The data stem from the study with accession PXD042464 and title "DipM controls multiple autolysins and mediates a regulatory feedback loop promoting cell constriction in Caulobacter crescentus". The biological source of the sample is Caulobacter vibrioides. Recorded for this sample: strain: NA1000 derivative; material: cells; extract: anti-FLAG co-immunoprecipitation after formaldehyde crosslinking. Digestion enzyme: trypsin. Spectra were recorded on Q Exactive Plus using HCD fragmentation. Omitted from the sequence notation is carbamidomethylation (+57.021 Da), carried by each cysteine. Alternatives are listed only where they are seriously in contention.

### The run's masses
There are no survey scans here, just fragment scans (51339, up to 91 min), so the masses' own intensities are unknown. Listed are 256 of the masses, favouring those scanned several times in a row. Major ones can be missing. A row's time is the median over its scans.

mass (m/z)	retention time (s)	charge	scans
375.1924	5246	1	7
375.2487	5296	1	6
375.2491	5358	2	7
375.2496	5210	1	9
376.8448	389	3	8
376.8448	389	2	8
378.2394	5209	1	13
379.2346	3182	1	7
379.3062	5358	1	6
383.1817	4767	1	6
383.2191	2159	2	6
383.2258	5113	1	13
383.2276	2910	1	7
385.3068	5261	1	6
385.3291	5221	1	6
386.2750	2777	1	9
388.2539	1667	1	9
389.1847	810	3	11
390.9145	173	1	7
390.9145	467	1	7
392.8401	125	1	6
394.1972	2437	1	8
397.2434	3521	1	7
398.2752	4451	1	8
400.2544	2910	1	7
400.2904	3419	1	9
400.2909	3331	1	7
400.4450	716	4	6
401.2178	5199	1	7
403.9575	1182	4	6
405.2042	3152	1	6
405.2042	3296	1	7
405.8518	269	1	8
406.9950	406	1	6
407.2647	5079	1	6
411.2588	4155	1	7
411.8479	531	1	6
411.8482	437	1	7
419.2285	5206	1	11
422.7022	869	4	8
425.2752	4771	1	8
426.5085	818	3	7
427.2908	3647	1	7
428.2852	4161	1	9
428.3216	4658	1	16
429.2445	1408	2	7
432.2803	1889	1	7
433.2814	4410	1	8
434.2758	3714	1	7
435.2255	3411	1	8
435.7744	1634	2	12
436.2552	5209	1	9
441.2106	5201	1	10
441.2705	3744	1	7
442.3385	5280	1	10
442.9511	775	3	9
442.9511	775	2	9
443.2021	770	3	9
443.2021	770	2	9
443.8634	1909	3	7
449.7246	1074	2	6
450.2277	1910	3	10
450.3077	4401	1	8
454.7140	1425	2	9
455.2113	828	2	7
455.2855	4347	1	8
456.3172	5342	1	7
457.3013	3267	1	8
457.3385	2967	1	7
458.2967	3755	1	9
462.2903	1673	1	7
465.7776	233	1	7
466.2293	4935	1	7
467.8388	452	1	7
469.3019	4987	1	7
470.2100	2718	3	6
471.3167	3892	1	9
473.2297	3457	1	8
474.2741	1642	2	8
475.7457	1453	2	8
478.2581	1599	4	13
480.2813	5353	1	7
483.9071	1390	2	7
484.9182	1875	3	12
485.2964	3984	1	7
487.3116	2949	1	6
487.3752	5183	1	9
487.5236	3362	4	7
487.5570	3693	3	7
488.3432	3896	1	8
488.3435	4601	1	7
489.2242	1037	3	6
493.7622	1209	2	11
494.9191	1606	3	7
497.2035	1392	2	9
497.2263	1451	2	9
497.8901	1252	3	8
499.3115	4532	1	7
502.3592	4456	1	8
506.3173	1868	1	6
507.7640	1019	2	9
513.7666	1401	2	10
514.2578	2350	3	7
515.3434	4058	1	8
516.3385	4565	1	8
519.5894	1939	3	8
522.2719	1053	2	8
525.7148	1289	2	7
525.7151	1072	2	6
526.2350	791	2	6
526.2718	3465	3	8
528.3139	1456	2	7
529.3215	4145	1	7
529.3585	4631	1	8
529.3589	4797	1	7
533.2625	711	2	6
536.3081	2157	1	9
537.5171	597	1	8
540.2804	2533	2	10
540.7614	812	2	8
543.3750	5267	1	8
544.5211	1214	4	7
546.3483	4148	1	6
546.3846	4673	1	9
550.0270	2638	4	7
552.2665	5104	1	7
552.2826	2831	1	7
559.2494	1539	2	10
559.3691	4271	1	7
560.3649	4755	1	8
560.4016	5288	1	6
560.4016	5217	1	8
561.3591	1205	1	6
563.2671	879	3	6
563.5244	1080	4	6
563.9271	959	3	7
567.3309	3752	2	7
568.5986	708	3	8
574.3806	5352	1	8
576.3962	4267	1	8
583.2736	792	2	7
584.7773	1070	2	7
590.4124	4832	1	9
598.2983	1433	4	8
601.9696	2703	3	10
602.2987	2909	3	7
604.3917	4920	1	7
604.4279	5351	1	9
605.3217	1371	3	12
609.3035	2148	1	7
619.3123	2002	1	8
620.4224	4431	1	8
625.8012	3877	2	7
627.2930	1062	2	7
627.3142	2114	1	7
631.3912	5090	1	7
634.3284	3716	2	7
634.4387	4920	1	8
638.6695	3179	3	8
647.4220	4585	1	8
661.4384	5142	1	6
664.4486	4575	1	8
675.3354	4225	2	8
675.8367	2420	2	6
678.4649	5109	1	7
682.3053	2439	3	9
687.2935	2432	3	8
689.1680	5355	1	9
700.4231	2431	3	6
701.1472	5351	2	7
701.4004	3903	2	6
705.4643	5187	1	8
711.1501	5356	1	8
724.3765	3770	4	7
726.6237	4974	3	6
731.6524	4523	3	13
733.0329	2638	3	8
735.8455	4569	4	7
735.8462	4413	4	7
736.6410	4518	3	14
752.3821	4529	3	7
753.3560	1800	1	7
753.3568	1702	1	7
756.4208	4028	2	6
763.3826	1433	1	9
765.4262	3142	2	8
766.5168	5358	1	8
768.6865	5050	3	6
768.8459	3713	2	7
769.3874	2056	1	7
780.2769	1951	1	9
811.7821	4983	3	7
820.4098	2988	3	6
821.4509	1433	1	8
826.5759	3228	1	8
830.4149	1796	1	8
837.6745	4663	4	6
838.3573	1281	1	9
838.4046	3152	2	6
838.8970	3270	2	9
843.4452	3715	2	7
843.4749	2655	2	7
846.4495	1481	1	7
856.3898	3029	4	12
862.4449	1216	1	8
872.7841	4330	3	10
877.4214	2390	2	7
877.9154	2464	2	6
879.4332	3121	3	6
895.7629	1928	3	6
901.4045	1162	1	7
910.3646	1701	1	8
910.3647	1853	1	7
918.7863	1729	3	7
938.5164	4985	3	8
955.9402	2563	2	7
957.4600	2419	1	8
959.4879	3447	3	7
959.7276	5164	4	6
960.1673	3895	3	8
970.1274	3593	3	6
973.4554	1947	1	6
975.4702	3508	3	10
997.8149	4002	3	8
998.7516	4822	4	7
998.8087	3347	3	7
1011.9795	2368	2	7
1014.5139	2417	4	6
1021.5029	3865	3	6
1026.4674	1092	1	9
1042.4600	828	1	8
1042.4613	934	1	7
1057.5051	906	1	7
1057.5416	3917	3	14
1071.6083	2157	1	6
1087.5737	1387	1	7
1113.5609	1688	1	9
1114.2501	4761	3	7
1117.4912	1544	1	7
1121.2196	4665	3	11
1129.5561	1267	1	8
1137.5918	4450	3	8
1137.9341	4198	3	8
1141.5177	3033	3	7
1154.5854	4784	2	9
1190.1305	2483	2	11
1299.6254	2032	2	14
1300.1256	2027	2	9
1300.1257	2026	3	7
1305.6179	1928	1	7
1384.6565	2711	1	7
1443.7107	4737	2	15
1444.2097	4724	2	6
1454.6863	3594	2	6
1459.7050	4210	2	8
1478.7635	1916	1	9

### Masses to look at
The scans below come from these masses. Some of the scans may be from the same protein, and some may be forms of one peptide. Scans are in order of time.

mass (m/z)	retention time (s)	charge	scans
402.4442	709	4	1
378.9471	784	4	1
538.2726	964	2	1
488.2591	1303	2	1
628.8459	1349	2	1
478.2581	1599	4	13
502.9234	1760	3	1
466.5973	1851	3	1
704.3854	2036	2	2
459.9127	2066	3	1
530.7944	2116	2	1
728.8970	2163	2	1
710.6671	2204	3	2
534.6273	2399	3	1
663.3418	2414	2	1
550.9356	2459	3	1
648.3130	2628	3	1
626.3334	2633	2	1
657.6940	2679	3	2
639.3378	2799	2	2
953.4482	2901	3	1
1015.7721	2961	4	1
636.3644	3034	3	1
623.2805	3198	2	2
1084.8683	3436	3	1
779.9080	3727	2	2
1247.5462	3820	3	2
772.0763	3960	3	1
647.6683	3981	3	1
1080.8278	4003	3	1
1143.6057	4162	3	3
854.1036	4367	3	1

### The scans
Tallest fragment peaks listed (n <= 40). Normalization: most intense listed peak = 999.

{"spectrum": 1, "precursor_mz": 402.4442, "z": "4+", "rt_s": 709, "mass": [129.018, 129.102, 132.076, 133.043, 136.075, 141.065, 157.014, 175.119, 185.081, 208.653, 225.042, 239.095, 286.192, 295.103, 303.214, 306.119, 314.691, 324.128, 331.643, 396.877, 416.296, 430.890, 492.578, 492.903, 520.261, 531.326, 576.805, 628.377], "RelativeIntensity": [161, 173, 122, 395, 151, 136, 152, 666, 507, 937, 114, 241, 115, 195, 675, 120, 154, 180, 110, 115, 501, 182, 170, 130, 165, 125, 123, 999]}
Annotation: {"175.12": "y1", "303.21": "y2", "416.30": "y3", "208.65": "y3²⁺", "531.33": "y4", "628.38": "y5", "314.69": "y5²⁺", "520.26": "y8²⁺", "576.81": "y9²⁺", "492.58": "y12³⁺", "306.12": "int. GEH-H2O", "324.13": "int. GEH", "133.04": "immonium C(cam)"}
Putative peptide: MGEHLHNCPDLKR
ID confidence: 0.99
Lower-ranked matches: n/a
Source protein: 3-methylmercaptopropionyl-CoA ligase (CCNA_01382, A0A0H3C6D9)

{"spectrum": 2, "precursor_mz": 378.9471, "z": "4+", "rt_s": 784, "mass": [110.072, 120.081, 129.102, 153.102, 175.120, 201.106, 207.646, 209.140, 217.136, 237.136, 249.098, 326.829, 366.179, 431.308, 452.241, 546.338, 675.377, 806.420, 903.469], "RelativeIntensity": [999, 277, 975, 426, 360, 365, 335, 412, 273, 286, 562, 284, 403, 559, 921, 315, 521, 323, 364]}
Annotation: {"431.31": "y3", "546.34": "y4", "675.38": "y5", "806.42": "y6", "903.47": "y7", "452.24": "y7²⁺", "129.10": "y1-H2O", "207.65": "y3-NH3²⁺", "217.14": "a2", "209.14": "int. HV-CO", "237.14": "int. HV", "366.18": "int. EHV", "110.07": "immonium H"}
Putative peptide: MIEHVPMEDKRK
ID confidence: 0.90
Lower-ranked matches: n/a
Source protein: Anti-sigma factor NepR (nepR, A0A0H3CFC9)

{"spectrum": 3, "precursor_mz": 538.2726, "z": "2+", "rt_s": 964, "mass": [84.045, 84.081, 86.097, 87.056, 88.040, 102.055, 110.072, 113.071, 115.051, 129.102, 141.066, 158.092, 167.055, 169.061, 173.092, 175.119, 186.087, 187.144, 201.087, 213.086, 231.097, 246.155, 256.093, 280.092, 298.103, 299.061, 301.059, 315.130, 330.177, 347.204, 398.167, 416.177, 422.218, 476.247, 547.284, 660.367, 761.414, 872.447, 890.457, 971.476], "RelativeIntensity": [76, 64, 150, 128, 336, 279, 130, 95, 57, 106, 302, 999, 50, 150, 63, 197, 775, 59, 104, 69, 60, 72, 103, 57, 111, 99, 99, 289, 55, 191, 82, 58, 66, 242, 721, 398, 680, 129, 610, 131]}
Annotation: {"175.12": "y1", "246.16": "y2", "347.20": "y3", "476.25": "y4", "547.28": "y5", "660.37": "y6", "761.41": "y7", "890.46": "y8", "186.09": "b2", "315.13": "b3", "416.18": "b4", "330.18": "y3-NH3", "872.45": "y8-H2O", "169.06": "b2-NH3", "298.10": "b3-NH3", "398.17": "b4-H2O", "87.06": "a1", "158.09": "a2", "173.09": "int. TA", "201.09": "int. AE", "213.09": "int. ET-H2O", "231.10": "int. ET", "84.05": "immonium E-H2O", "86.10": "immonium L/I", "102.06": "immonium E"}
Putative peptide: NAETLAETAR
ID confidence: 0.99
Lower-ranked matches: n/a
Source protein: Outer membrane efflux protein (CCNA_00849, A0A0H3C7Y7)

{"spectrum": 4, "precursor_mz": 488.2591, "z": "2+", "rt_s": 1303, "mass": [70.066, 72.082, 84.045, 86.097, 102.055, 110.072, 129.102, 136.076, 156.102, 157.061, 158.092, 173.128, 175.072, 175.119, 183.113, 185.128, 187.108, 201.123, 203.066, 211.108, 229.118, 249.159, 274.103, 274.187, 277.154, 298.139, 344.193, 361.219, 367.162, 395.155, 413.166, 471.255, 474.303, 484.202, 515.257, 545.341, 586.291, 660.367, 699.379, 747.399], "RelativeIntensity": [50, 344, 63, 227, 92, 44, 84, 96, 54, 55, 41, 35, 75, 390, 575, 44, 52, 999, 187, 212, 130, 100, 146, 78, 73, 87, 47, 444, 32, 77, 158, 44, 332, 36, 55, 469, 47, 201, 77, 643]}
Annotation: {"175.12": "y1", "274.19": "y2", "361.22": "y3", "474.30": "y4", "545.34": "y5", "660.37": "y6", "747.40": "y7", "229.12": "b2", "158.09": "y1-NH3", "344.19": "y3-NH3", "211.11": "b2-H2O", "298.14": "b3-H2O", "413.17": "b4-H2O", "484.20": "b5-H2O", "102.06": "a1", "201.12": "a2", "175.07": "int. SD-CO", "185.13": "int. AL", "187.11": "int. VS", "203.07": "int. SD", "274.10": "int. SDA", "72.08": "immonium V", "84.05": "immonium E-H2O", "86.10": "immonium L/I"}
Putative peptide: EVSDALSVR
ID confidence: 0.99
Lower-ranked matches: n/a
Source protein: Outer membrane efflux protein (CCNA_00849, A0A0H3C7Y7)

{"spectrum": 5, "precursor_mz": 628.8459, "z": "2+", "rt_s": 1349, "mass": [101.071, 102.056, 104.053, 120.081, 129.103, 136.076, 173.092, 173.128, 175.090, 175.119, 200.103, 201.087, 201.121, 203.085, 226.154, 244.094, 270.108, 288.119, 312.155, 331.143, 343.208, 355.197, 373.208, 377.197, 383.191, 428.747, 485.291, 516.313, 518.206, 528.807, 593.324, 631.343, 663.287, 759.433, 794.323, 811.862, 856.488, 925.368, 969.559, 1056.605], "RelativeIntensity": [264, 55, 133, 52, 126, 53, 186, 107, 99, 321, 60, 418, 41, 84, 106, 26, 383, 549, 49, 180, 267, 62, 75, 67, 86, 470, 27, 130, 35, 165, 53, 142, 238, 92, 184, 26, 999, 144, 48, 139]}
Annotation: {"175.12": "y1", "516.31": "y4", "631.34": "y5", "759.43": "y6", "856.49": "y7", "428.75": "y7²⁺", "485.29": "y8²⁺", "1056.61": "y9", "528.81": "y9²⁺", "593.32": "y10²⁺", "201.09": "b2", "288.12": "b3", "270.11": "b3-H2O", "383.19": "b4-H2O", "173.09": "a2", "173.13": "int. SL-CO", "201.12": "int. SL", "226.15": "int. PK", "102.06": "immonium E"}
Putative peptide: AESLPKDVIER
ID confidence: 0.99
Lower-ranked matches: n/a
Source protein: Probable transcriptional regulatory protein CCNA_03352 (CCNA_03352, B8H462)
Another precursor seems to contribute: MAQMMGGGDMAR, 2+, precursor 628.26. Ions: b2 203.09, b3 331.14, y3 377.20, y7 663.29, y8 794.32, y9 925.37

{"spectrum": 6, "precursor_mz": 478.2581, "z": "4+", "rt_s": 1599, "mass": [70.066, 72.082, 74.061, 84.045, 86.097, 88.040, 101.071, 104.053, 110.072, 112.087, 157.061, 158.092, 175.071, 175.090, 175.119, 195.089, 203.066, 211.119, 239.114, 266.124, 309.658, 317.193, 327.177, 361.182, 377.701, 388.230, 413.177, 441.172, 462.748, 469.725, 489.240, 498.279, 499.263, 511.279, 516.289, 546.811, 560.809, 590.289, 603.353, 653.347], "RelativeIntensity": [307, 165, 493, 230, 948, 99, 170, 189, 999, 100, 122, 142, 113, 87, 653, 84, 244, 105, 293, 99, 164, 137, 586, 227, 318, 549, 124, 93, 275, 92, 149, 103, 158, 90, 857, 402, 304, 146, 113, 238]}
Annotation: nothing assigned
Putative peptide: no reliable match

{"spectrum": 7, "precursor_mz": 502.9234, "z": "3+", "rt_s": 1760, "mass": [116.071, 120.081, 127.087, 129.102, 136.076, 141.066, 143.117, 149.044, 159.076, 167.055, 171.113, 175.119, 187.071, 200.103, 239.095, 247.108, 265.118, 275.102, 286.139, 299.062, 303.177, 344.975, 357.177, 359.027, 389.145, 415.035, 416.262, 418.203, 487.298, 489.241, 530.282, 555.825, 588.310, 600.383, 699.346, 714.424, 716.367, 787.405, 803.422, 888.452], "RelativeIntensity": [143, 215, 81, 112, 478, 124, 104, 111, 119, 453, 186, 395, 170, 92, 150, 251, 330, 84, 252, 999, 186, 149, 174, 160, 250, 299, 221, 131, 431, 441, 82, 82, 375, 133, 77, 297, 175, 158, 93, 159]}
Annotation: {"175.12": "y1", "418.20": "y3", "489.24": "y4", "588.31": "y5", "716.37": "y6", "787.41": "y7", "888.45": "y8", "187.07": "b2", "286.14": "b3", "357.18": "b4", "699.35": "y6-NH3", "159.08": "a2", "136.08": "immonium Y"}
Putative peptide: ADVAVYTAQVAQDR
ID confidence: 0.99
Lower-ranked matches: n/a
Source protein: Outer membrane efflux protein (CCNA_00849, A0A0H3C7Y7)
Another precursor seems to contribute: EYNLALGAR, 2+, precursor 503.77. Ions: y3 303.18, y4 416.26, y5 487.30, y6 600.38, y7 714.42

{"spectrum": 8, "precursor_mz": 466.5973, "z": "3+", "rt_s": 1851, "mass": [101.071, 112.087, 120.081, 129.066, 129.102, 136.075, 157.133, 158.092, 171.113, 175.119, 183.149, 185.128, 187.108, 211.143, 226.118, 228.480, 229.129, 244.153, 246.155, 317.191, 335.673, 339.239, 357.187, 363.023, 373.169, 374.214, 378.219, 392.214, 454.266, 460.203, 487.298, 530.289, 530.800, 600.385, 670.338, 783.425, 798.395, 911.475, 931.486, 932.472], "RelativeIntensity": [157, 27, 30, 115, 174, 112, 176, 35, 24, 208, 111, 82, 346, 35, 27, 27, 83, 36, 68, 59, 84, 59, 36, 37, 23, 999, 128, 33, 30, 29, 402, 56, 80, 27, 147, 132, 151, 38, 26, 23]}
Annotation: {"175.12": "y1", "246.16": "y2", "317.19": "y3", "374.21": "y4", "487.30": "y5", "244.15": "y5²⁺", "600.39": "y6", "931.49": "y9", "530.29": "y10²⁺", "129.07": "b2", "226.12": "b3", "798.40": "b8", "911.48": "b9", "158.09": "y1-NH3", "229.13": "y2-NH3", "357.19": "y4-NH3", "101.07": "a2", "171.11": "int. LG", "183.15": "int. PL-CO", "211.14": "int. PL", "339.24": "int. PLK", "454.27": "int. PLKD", "460.20": "int. KDTD", "670.34": "int. PLKDTD", "112.09": "immonium R-NH3"}
Putative peptide: GAPLKDTDILGAAR
ID confidence: 0.99
Lower-ranked matches: n/a
Source protein: DUF3052 domain-containing protein (CCNA_02657, A0A0H3CB58)

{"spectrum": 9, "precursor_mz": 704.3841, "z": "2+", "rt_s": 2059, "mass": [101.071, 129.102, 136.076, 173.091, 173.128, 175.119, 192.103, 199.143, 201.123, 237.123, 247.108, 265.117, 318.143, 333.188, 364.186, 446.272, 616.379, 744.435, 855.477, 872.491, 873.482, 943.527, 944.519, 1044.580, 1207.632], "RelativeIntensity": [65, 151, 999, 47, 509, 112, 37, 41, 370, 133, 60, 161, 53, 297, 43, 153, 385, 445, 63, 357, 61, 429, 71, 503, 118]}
Annotation: {"175.12": "y1", "333.19": "y3", "446.27": "y4", "616.38": "y6", "744.44": "y7", "872.49": "y8", "943.53": "y9", "1044.58": "y10", "1207.63": "y11", "201.12": "b2", "364.19": "b3", "855.48": "y8-NH3", "173.13": "a2", "173.09": "int. TA", "237.12": "int. YT-CO", "247.11": "int. YT-H2O", "265.12": "int. YT", "101.07": "immonium Q", "136.08": "immonium Y"}
Putative peptide: SLYTAQQGLISAR
ID confidence: 0.99
Lower-ranked matches: n/a
Source protein: Outer membrane efflux protein (CCNA_00849, A0A0H3C7Y7)

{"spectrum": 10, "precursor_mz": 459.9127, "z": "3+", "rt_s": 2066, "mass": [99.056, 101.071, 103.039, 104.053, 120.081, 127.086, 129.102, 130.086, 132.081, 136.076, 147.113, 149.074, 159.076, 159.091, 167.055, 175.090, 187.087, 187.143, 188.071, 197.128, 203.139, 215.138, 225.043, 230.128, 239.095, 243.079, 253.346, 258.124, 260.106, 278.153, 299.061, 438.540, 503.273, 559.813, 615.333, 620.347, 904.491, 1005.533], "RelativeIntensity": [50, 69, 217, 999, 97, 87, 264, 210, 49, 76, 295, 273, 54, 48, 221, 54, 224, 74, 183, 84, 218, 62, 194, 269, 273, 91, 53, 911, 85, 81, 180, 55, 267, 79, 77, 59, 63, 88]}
Annotation: {"147.11": "y1", "278.15": "y2", "620.35": "y5", "904.49": "y8", "1005.53": "y9", "503.27": "y9²⁺", "559.81": "y10²⁺", "260.11": "b2", "129.10": "y1-H2O", "130.09": "y1-NH3", "615.33": "y11-NH3²⁺", "243.08": "b2-NH3", "101.07": "immonium Q", "104.05": "immonium M"}
Putative peptide: MQITGNLKDVMK
ID confidence: 0.99
Lower-ranked matches: n/a
Source protein: Lon protease (lon, B8GX12)

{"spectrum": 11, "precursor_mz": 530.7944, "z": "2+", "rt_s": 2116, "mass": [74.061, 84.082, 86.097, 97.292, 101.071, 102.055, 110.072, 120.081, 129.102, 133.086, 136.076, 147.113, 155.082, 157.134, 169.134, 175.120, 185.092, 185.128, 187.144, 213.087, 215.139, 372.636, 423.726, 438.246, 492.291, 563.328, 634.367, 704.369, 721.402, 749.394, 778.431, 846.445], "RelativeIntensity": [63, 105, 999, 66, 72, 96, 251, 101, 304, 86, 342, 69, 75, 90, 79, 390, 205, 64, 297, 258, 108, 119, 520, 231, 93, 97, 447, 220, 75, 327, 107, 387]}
Annotation: {"175.12": "y1", "492.29": "y4", "563.33": "y5", "634.37": "y6", "749.39": "y7", "846.45": "y8", "423.73": "y8²⁺", "215.14": "b2", "187.14": "a2", "185.09": "int. PD-CO", "213.09": "int. PD", "74.06": "immonium T", "86.10": "immonium L/I", "120.08": "immonium F"}
Putative peptide: LTPDAAAFVR
ID confidence: 0.99
Lower-ranked matches: n/a
Source protein: CBS pair-family sensor histidine kinase/receiver domain protein (CCNA_03265, A0A0H3CCV4)

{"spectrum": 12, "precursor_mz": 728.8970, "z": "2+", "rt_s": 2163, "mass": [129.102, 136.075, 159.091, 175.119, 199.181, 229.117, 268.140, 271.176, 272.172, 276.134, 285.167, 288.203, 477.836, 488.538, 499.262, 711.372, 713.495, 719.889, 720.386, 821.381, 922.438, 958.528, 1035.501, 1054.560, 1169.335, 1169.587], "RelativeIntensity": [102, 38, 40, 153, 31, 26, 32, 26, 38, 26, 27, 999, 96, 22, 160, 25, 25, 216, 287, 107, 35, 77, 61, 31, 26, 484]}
Annotation: {"175.12": "y1", "288.20": "y2", "958.53": "y10", "285.17": "b2", "499.26": "b4", "1054.56": "b11", "1169.59": "b12", "271.18": "y2-NH3", "268.14": "b2-NH3", "719.89": "parent-H2O²⁺", "720.39": "parent-NH3²⁺", "229.12": "int. LD"}
Putative peptide: QRVDGGAGSLLDLR
ID confidence: 0.90
Lower-ranked matches: n/a
Source protein: Outer membrane efflux protein (CCNA_00849, A0A0H3C7Y7)

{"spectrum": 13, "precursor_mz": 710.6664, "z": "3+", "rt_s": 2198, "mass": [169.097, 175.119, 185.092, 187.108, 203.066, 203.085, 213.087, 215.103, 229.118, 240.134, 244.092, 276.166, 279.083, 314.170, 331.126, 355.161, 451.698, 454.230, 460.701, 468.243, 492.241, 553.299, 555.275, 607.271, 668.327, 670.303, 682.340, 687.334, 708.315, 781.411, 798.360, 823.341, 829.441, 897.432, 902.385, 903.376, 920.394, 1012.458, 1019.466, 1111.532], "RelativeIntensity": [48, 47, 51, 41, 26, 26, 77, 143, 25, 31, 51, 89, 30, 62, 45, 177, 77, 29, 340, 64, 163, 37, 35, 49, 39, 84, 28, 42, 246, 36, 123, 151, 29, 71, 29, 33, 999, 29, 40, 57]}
Annotation: nothing assigned
Putative peptide: unassigned

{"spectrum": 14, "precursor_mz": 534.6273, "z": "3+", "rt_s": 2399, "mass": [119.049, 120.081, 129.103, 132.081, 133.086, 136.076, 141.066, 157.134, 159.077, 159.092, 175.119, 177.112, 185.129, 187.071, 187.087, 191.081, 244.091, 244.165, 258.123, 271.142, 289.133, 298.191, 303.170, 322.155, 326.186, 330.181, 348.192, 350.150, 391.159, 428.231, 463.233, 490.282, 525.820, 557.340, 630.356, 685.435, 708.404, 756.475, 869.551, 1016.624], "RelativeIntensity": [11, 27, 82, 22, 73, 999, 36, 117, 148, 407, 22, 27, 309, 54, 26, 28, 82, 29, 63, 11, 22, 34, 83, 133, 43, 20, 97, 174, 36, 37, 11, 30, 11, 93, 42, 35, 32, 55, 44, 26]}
Annotation: {"175.12": "y1", "557.34": "y5", "685.44": "y6", "756.48": "y7", "869.55": "y8", "1016.62": "y9", "630.36": "y11²⁺", "708.40": "y13²⁺", "187.07": "b2", "244.09": "b3", "330.18": "y3-NH3", "159.08": "a2", "120.08": "immonium F"}
Putative peptide: DAGVNEFLAKPITAR
ID confidence: 0.99
Lower-ranked matches: n/a
Source protein: Two-component receiver protein CleE (cleE, A0A0H3CCP9)

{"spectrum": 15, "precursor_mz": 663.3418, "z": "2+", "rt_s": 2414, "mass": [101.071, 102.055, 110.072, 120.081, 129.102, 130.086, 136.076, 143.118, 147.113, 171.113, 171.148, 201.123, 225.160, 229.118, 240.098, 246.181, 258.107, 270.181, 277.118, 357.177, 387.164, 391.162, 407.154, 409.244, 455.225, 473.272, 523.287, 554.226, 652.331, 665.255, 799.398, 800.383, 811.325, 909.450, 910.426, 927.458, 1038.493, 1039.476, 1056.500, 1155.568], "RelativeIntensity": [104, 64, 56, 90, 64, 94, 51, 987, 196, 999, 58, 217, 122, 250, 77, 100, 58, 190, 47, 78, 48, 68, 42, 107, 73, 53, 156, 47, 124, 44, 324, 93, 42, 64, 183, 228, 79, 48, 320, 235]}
Annotation: {"147.11": "y1", "246.18": "y2", "409.24": "y3", "523.29": "y4", "652.33": "y5", "799.40": "y6", "927.46": "y7", "1056.50": "y8", "1155.57": "y9", "171.11": "b2", "270.18": "b3", "129.10": "y1-H2O", "130.09": "y1-NH3", "909.45": "y7-H2O", "910.43": "y7-NH3", "455.23": "y7-H2O²⁺", "1038.49": "y8-H2O", "1039.48": "y8-NH3", "143.12": "a2", "201.12": "int. VE-CO", "229.12": "int. VE", "240.10": "int. EQ-H2O", "258.11": "int. EQ", "277.12": "int. FE", "357.18": "int. VEQ", "391.16": "int. FEN", "407.15": "int. ENY", "554.23": "int. FENY", "101.07": "immonium Q", "102.06": "immonium E", "120.08": "immonium F", "136.08": "immonium Y"}
Putative peptide: AVVEQFENYVK
ID confidence: 0.99
Lower-ranked matches: n/a
Source protein: Lon protease (lon, B8GX12)

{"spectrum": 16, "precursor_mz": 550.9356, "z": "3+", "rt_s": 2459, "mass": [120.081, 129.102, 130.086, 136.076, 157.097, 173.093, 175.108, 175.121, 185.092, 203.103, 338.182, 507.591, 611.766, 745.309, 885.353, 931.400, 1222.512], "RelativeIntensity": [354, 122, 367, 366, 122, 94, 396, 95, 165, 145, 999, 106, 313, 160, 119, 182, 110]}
Annotation: {"175.12": "y1", "338.18": "y2", "745.31": "y5", "931.40": "y6", "1222.51": "y9", "611.77": "y9²⁺", "203.10": "b2", "185.09": "b2-H2O", "175.11": "a2", "136.08": "immonium Y"}
Putative peptide: TTILPGHWEYDYR
ID confidence: 0.99
Lower-ranked matches: n/a
Source protein: DUF3617 domain-containing protein (CCNA_00698, A0A0H3C5D3)

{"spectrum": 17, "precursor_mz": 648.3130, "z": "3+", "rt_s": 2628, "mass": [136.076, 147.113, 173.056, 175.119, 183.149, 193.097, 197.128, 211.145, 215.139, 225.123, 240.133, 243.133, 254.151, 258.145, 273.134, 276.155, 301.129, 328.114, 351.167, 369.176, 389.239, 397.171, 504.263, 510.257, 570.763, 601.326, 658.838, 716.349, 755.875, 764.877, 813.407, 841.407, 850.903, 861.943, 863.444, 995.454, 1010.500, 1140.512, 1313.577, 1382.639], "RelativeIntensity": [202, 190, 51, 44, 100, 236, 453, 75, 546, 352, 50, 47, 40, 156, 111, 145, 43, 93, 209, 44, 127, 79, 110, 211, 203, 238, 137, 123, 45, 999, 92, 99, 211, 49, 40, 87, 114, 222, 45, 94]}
Annotation: {"147.11": "y1", "276.16": "y2", "389.24": "y3", "504.26": "y4", "601.33": "y10²⁺", "658.84": "y11²⁺", "716.35": "y12²⁺", "764.88": "y13²⁺", "850.90": "y15²⁺", "243.13": "b2", "258.15": "y2-H2O", "755.88": "y13-H2O²⁺", "225.12": "b2-H2O", "397.17": "b4-H2O", "215.14": "a2", "173.06": "int. GD", "328.11": "int. DPD"}
Putative peptide: ELGDPDDARDELIDLEK
ID confidence: 0.99
Lower-ranked matches: n/a
Source protein: Lon protease (lon, B8GX12)

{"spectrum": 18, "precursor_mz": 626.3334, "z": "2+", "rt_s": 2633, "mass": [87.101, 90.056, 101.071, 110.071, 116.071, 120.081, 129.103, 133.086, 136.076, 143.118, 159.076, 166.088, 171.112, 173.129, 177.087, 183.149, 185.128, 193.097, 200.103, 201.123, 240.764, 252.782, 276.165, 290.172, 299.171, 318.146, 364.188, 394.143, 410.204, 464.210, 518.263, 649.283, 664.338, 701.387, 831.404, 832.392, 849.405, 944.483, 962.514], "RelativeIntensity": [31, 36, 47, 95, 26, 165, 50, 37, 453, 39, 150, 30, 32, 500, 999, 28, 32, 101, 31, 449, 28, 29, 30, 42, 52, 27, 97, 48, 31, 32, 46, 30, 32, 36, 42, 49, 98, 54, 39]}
Against scan 9, this peptide measures about 156.10 Da lighter. Shared peaks include scan 9's b2 and b3. Shifted by that mass: scan 9's y3 to 177.09 (y2 here), y4 to 290.17 (y3 here).
Annotation: {"90.06": "y1", "177.09": "y2", "290.17": "y3", "201.12": "b2", "364.19": "b3", "664.34": "b6", "849.41": "b8", "159.08": "y2-H2O", "518.26": "b5-H2O", "831.40": "b8-H2O", "832.39": "b8-NH3", "944.48": "b9-H2O", "173.13": "a2", "143.12": "int. GL-CO", "171.11": "int. GL", "200.10": "int. AQ", "299.17": "int. QGL", "101.07": "immonium Q", "136.08": "immonium Y"}
Putative peptide: SLYTAQQGLISA
ID confidence: 0.99
Lower-ranked matches: n/a
Source protein: Outer membrane efflux protein (CCNA_00849, A0A0H3C7Y7)

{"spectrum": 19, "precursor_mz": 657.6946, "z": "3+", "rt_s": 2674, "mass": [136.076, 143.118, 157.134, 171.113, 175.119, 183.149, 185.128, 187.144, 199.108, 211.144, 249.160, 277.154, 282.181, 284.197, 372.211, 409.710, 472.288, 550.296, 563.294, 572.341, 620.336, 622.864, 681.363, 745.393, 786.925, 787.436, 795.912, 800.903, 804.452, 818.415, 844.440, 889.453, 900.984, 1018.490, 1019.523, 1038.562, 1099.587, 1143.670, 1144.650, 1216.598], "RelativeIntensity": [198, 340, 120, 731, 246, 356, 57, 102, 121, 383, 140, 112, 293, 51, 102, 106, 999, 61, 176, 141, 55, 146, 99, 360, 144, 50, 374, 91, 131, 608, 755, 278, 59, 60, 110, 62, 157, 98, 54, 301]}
Annotation: {"175.12": "y1", "472.29": "y4", "372.21": "y6²⁺", "681.36": "y12²⁺", "745.39": "y14²⁺", "795.91": "y15²⁺", "844.44": "y16²⁺", "563.29": "y16³⁺", "900.98": "y17²⁺", "171.11": "b2", "284.20": "b3", "143.12": "a2", "183.15": "int. LP-CO", "199.11": "int. PT", "211.14": "int. LP"}
Putative peptide: AVLPTGASVVAFDRDPTVR
ID confidence: 0.90
Lower-ranked matches: n/a
Source protein: Ribosomal RNA small subunit methyltransferase H (rsmH, B8H0A2)

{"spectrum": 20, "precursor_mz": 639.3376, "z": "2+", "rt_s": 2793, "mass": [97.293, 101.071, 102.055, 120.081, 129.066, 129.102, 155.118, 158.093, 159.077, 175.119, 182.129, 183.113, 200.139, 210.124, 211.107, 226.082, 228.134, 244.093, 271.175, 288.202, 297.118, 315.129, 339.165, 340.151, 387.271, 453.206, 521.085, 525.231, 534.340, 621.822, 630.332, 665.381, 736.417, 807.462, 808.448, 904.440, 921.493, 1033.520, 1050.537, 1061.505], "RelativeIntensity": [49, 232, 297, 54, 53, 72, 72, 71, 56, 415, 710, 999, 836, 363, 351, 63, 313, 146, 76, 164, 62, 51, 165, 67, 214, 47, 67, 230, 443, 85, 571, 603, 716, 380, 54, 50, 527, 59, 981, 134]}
Annotation: {"175.12": "y1", "288.20": "y2", "387.27": "y3", "534.34": "y4", "665.38": "y5", "736.42": "y6", "807.46": "y7", "921.49": "y8", "1050.54": "y9", "228.13": "b2", "158.09": "y1-NH3", "271.18": "y2-NH3", "1033.52": "y9-NH3", "210.12": "b2-H2O", "211.11": "b2-NH3", "339.17": "b3-H2O", "340.15": "b3-NH3", "453.21": "b4-H2O", "525.23": "b5-NH3", "101.07": "a1", "200.14": "a2", "630.33": "parent-H2O²⁺", "226.08": "int. EN-H2O", "244.09": "int. EN", "297.12": "int. ENA-H2O", "315.13": "int. ENA", "102.06": "immonium E", "120.08": "immonium F"}
Putative peptide: QVENAAMFVLR
ID confidence: 0.99
Lower-ranked matches: n/a
Source protein: Ribosome hibernation promoting factor (hpf, A0A0H3CE34)

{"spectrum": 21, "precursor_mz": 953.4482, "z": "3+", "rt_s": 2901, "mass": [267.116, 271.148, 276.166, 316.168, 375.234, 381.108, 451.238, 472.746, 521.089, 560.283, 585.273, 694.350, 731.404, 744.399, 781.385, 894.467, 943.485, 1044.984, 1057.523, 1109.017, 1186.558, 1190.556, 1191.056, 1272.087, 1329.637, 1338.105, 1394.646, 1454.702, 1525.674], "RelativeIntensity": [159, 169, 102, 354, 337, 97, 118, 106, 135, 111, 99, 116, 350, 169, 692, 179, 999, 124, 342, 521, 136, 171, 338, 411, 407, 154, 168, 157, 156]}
Annotation: {"276.17": "y2", "375.23": "y3", "731.40": "y6", "943.49": "y8", "1057.52": "y9", "1186.56": "y10", "1044.98": "y18²⁺", "1109.02": "y20²⁺", "1190.56": "y21²⁺", "1272.09": "y22²⁺", "316.17": "b3", "1394.65": "b13", "1525.67": "b14", "585.27": "y10-NH3²⁺", "1191.06": "y21²⁺ isotope"}
Putative peptide: AIMYYGAANRDPAMFENPDQLDVTR
ID confidence: 0.99
Lower-ranked matches: n/a
Source protein: Cytochrome P450 CypX (CCNA_00995, A0A0H3C733)

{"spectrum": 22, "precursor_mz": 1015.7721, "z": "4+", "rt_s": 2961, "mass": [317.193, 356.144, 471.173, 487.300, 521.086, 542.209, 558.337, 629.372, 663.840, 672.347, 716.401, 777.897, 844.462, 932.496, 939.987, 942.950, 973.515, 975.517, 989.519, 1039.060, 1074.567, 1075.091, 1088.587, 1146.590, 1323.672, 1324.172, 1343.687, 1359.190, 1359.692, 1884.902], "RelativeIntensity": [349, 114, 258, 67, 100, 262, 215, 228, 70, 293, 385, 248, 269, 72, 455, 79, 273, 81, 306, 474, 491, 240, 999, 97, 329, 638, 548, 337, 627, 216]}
Annotation: {"317.19": "y3", "487.30": "y5", "558.34": "y6", "629.37": "y7", "716.40": "y8", "844.46": "y9", "973.52": "y10", "1074.57": "y11", "1343.69": "y14", "672.35": "y14²⁺", "1884.90": "y19", "942.95": "y19²⁺", "777.90": "b14²⁺", "939.99": "b17²⁺", "989.52": "b18²⁺", "1039.06": "b19²⁺", "1088.59": "b20²⁺", "1323.67": "b24²⁺", "1359.19": "b25²⁺", "663.84": "y14-NH3²⁺", "356.14": "int. PEE", "471.17": "int. PEED", "542.21": "int. PEEDA", "1324.17": "b24²⁺ isotope", "1359.69": "b25²⁺ isotope"}
Putative peptide: TEGDRVIAQREEGLPLNVVVPEEDAPTATEQSAAAVAAR
ID confidence: 0.90
Lower-ranked matches: n/a
Source protein: Lysozyme (spmX, A0A0H3C9Y4)

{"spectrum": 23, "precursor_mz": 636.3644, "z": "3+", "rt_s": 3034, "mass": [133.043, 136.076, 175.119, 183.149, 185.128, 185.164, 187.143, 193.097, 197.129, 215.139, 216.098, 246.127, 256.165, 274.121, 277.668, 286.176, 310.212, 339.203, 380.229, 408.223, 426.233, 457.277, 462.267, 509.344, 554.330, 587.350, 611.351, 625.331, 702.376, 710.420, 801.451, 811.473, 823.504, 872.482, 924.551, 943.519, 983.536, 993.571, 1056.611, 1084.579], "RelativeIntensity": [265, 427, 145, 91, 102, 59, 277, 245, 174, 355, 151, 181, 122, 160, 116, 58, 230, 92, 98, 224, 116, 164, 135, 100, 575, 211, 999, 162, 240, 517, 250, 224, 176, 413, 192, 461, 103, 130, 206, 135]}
Annotation: {"457.28": "y5", "554.33": "y6", "277.67": "y6²⁺", "611.35": "y7", "710.42": "y8", "823.50": "y9", "983.54": "y10", "216.10": "b2", "811.47": "b8", "924.55": "b9", "1084.58": "b10", "286.18": "y3-NH3", "872.48": "b18-NH3²⁺", "246.13": "int. LC-CO", "274.12": "int. LC", "408.22": "int. PPGVG", "133.04": "immonium C(cam)"}
Putative peptide: TNSLKGPILCLVGPPGVGK
ID confidence: 0.90
Lower-ranked matches: n/a
Source protein: Lon protease (lon, B8GX12)

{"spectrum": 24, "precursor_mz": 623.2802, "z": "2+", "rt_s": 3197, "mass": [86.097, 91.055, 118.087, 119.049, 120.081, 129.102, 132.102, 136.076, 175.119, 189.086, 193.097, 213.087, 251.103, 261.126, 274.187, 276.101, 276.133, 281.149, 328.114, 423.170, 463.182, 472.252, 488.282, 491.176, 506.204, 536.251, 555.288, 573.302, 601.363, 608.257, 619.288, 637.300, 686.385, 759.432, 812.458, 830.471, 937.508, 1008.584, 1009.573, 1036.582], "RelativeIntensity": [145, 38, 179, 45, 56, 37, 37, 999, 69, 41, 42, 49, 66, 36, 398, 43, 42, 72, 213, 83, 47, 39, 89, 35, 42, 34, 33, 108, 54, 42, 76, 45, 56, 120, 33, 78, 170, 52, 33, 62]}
Annotation: nothing assigned
Putative peptide: no peptide assigned
Some peaks fit a peptide that may have been co-isolated: DTSLRLPPGVAGTIVDVR, 3+, precursor 622.69. Ions: y1 175.12, y2 274.19, y4 488.28, b5 573.30, y5 601.36, b6 686.39, y7 759.43, y8 830.47, b9 937.51, b10 1036.58

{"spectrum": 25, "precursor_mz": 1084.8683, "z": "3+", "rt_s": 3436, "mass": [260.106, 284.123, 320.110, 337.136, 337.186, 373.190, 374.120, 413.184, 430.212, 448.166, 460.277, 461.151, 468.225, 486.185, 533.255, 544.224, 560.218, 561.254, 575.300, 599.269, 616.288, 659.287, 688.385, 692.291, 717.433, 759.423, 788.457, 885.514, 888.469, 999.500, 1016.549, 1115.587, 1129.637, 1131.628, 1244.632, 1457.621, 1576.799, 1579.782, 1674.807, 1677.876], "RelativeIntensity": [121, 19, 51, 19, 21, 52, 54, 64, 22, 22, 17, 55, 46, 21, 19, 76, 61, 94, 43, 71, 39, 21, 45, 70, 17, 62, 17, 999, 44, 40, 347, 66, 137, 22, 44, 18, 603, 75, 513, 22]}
Annotation: nothing assigned
Putative peptide: not identified

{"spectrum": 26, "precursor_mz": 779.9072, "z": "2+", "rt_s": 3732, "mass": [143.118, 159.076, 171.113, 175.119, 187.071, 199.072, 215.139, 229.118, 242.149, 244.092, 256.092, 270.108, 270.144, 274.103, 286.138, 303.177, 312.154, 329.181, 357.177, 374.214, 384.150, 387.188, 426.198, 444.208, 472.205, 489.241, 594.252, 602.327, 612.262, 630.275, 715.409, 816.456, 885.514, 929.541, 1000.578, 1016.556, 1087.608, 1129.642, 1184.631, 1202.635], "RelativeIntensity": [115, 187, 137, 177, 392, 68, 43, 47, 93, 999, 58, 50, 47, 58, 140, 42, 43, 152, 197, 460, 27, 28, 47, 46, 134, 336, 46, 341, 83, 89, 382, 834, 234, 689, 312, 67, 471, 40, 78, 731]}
Annotation: {"175.12": "y1", "303.18": "y2", "374.21": "y3", "489.24": "y4", "602.33": "y5", "715.41": "y6", "816.46": "y7", "929.54": "y8", "1000.58": "y9", "1087.61": "y10", "1202.64": "y11", "187.07": "b2", "244.09": "b3", "357.18": "b4", "472.21": "b5", "630.28": "b7", "1184.63": "y11-H2O", "612.26": "b7-H2O", "159.08": "a2", "329.18": "a4", "444.21": "a5", "143.12": "int. GL-CO", "171.11": "int. GL", "215.14": "int. LT", "229.12": "int. LD", "242.15": "int. AGL", "256.09": "int. DSA-H2O", "274.10": "int. DSA", "286.14": "int. GLD", "387.19": "int. LDSA"}
Putative peptide: DAGLDSALTLLDAQR
ID confidence: 0.99
Lower-ranked matches: n/a
Source protein: Outer membrane efflux protein (CCNA_00849, A0A0H3C7Y7)

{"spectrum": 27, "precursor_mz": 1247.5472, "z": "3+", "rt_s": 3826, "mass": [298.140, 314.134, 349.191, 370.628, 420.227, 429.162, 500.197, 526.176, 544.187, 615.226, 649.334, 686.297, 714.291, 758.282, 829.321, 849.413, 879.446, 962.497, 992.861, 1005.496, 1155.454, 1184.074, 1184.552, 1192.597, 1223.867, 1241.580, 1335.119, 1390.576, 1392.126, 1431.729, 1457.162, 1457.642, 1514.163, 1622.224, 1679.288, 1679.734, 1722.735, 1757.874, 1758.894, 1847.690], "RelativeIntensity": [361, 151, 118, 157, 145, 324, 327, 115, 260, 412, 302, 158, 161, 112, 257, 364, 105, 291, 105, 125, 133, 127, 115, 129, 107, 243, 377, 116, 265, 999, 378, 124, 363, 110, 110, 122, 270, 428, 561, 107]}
Annotation: {"349.19": "y3", "420.23": "y4", "649.33": "y6", "849.41": "y8", "962.50": "y9", "1192.60": "y11", "1431.73": "y14", "1757.87": "y18", "879.45": "y18²⁺", "1005.50": "y20²⁺", "1184.07": "y23²⁺", "1241.58": "y24²⁺", "1392.13": "y26²⁺", "1514.16": "y28²⁺", "1223.87": "y34³⁺", "298.14": "b3", "500.20": "b5", "615.23": "b6", "714.29": "b7", "829.32": "b8", "1155.45": "b21²⁺", "686.30": "a7", "314.13": "int. PES", "429.16": "int. PESD", "544.19": "int. PESDD"}
Putative peptide: APESDDVDEDWDIEDDHPTGAPAAMVIAETQAAMK
ID confidence: 0.99
Lower-ranked matches: n/a
Source protein: Ribosome hibernation promoting factor (hpf, A0A0H3CE34)

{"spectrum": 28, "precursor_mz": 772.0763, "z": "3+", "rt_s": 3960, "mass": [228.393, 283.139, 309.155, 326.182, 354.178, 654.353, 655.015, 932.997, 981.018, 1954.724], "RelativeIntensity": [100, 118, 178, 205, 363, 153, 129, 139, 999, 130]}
Annotation: {"981.02": "y17²⁺", "283.14": "b4", "354.18": "b5", "326.18": "a5"}
Putative peptide: AGPGAPPTYPTLKDVDLADIFR
ID confidence: 0.60
Lower-ranked matches: n/a
Source protein: Cytochrome P450 CypX (CCNA_00995, A0A0H3C733), if the peptide is right

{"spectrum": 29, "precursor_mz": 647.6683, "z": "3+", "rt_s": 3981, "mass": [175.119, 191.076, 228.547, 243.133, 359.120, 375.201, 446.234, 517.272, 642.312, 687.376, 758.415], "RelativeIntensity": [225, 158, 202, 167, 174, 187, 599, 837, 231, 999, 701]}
Annotation: {"175.12": "y1", "375.20": "y3", "446.23": "y4", "517.27": "y5", "687.38": "y7", "758.42": "y8", "642.31": "b6", "243.13": "int. EL", "359.12": "int. NDE"}
Putative peptide: IAVNDELGELEAGLAAAER
ID confidence: 0.90
Lower-ranked matches: n/a
Source protein: Ribosomal RNA small subunit methyltransferase H (rsmH, B8H0A2)

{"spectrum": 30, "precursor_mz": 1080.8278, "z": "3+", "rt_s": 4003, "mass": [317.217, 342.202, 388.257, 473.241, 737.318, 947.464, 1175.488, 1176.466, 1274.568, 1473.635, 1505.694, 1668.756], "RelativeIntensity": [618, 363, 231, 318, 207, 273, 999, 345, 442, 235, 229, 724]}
Annotation: {"317.22": "y3", "388.26": "y4", "947.46": "y9", "1505.69": "y14", "1668.76": "y15", "342.20": "b3", "473.24": "b4", "1175.49": "b10", "1473.64": "b13"}
Putative peptide: LLDMLDEDDDVQAVYSNEDISDEDLAKLG
ID confidence: 0.90
Lower-ranked matches: n/a
Source protein: Probable transcriptional regulatory protein CCNA_03352 (CCNA_03352, B8H462)

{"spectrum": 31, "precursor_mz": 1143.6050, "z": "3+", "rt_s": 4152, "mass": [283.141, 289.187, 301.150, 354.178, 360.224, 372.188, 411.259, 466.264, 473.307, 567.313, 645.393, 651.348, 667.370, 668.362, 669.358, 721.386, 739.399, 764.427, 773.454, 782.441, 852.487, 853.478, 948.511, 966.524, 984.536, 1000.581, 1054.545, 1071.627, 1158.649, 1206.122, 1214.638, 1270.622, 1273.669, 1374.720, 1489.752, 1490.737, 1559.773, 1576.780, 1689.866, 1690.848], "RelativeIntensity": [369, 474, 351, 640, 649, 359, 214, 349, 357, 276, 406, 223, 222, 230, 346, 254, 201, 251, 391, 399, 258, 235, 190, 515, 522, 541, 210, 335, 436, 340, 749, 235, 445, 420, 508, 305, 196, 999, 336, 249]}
Annotation: nothing assigned
Putative peptide: unidentified

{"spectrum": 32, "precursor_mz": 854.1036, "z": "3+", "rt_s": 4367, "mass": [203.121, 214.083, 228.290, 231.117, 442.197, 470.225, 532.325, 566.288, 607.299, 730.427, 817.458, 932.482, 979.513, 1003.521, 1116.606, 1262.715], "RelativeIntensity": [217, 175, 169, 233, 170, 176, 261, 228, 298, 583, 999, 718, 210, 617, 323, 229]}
Annotation: {"532.33": "y4", "730.43": "y6", "817.46": "y7", "932.48": "y8", "1003.52": "y9", "1116.61": "y10", "231.12": "b2", "203.12": "a2", "470.23": "int. PVGTD"}
Putative peptide: MVPVGTDPNTFVNALADSPTPIFR picked at isotope +1
ID confidence: 0.90
Lower-ranked matches: n/a
Source protein: CBS pair-family sensor histidine kinase/receiver domain protein (CCNA_03265, A0A0H3CCV4)

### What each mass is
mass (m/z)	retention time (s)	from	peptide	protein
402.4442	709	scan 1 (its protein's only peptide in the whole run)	MGEHLHNCPDLKR	3-methylmercaptopropionyl-CoA ligase (A0A0H3C6D9) (rests on one peptide)
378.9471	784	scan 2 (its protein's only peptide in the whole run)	MIEHVPMEDKRK	nepR (rests on one peptide)
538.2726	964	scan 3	NAETLAETAR	Outer membrane efflux protein (A0A0H3C7Y7)
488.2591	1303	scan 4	EVSDALSVR	Outer membrane efflux protein (A0A0H3C7Y7)
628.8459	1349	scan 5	AESLPKDVIER	CCNA_03352
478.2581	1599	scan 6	no label	-
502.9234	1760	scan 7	ADVAVYTAQVAQDR	Outer membrane efflux protein (A0A0H3C7Y7)
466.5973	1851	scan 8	GAPLKDTDILGAAR	DUF3052 domain-containing protein (A0A0H3CB58)
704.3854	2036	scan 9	SLYTAQQGLISAR	Outer membrane efflux protein (A0A0H3C7Y7)
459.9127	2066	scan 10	MQITGNLKDVMK	lon
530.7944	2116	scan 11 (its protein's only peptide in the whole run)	LTPDAAAFVR	CBS pair-family sensor histidine kinase/receiver domain protein (A0A0H3CCV4) (rests on one peptide)
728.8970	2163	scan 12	QRVDGGAGSLLDLR	Outer membrane efflux protein (A0A0H3C7Y7)
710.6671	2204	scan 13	no label	-
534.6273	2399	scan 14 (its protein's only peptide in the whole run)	DAGVNEFLAKPITAR	cleE (rests on one peptide)
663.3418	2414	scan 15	AVVEQFENYVK	lon
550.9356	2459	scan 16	TTILPGHWEYDYR	DUF3617 domain-containing protein (A0A0H3C5D3)
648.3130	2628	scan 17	ELGDPDDARDELIDLEK	lon
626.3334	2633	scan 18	SLYTAQQGLISA	Outer membrane efflux protein (A0A0H3C7Y7)
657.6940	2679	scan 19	AVLPTGASVVAFDRDPTVR	rsmH
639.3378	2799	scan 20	QVENAAMFVLR	hpf
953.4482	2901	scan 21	AIMYYGAANRDPAMFENPDQLDVTR	Cytochrome P450 CypX (A0A0H3C733)
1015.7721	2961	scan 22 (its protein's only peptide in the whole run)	TEGDRVIAQREEGLPLNVVVPEEDAPTATEQSAAAVAAR	spmX (rests on one peptide)
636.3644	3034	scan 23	TNSLKGPILCLVGPPGVGK	lon
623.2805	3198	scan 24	no label	-
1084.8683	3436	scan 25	no label	-
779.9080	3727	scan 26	DAGLDSALTLLDAQR	Outer membrane efflux protein (A0A0H3C7Y7)
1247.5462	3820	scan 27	APESDDVDEDWDIEDDHPTGAPAAMVIAETQAAMK	hpf
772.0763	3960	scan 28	AGPGAPPTYPTLKDVDLADIFR (uncertain)	Cytochrome P450 CypX (A0A0H3C733), if the peptide is right
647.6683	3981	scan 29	IAVNDELGELEAGLAAAER	rsmH
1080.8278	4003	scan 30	LLDMLDEDDDVQAVYSNEDISDEDLAKLG	CCNA_03352
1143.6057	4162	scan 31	no label	-
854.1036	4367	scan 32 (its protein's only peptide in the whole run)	MVPVGTDPNTFVNALADSPTPIFR picked at isotope +1	CBS pair-family sensor histidine kinase/receiver domain protein (A0A0H3CCV4) (rests on one peptide)

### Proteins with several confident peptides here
- Scans 3, 4, 7, 9, 12, 18 and 26: 7 peptides of Outer membrane efflux protein (CCNA_00849, A0A0H3C7Y7). These scans cover residues 207-244, 382-390 and 419-446 of its 467 residues.
- Scans 5 and 30: 2 peptides of Probable transcriptional regulatory protein CCNA_03352 (CCNA_03352, B8H462). These scans cover residues 58-68 and 223-251 of its 251 residues.
- Scans 10, 15, 17 and 23: 4 peptides of Lon protease (lon, B8GX12). These scans cover residues 129-139, 236-252, 340-358 and 619-630 of its 799 residues.
- Scans 11 and 32: 2 peptides of CBS pair-family sensor histidine kinase/receiver domain protein (CCNA_03265, A0A0H3CCV4). These scans cover residues 79-102 and 167-176 of its 510 residues.
- Scans 19 and 29: 2 peptides of Ribosomal RNA small subunit methyltransferase H (rsmH, B8H0A2). These scans cover residues 39-57 and 202-220 of its 311 residues.
- Scans 20 and 27: 2 peptides of Ribosome hibernation promoting factor (hpf, A0A0H3CE34). These scans cover residues 105-150 of its 208 residues.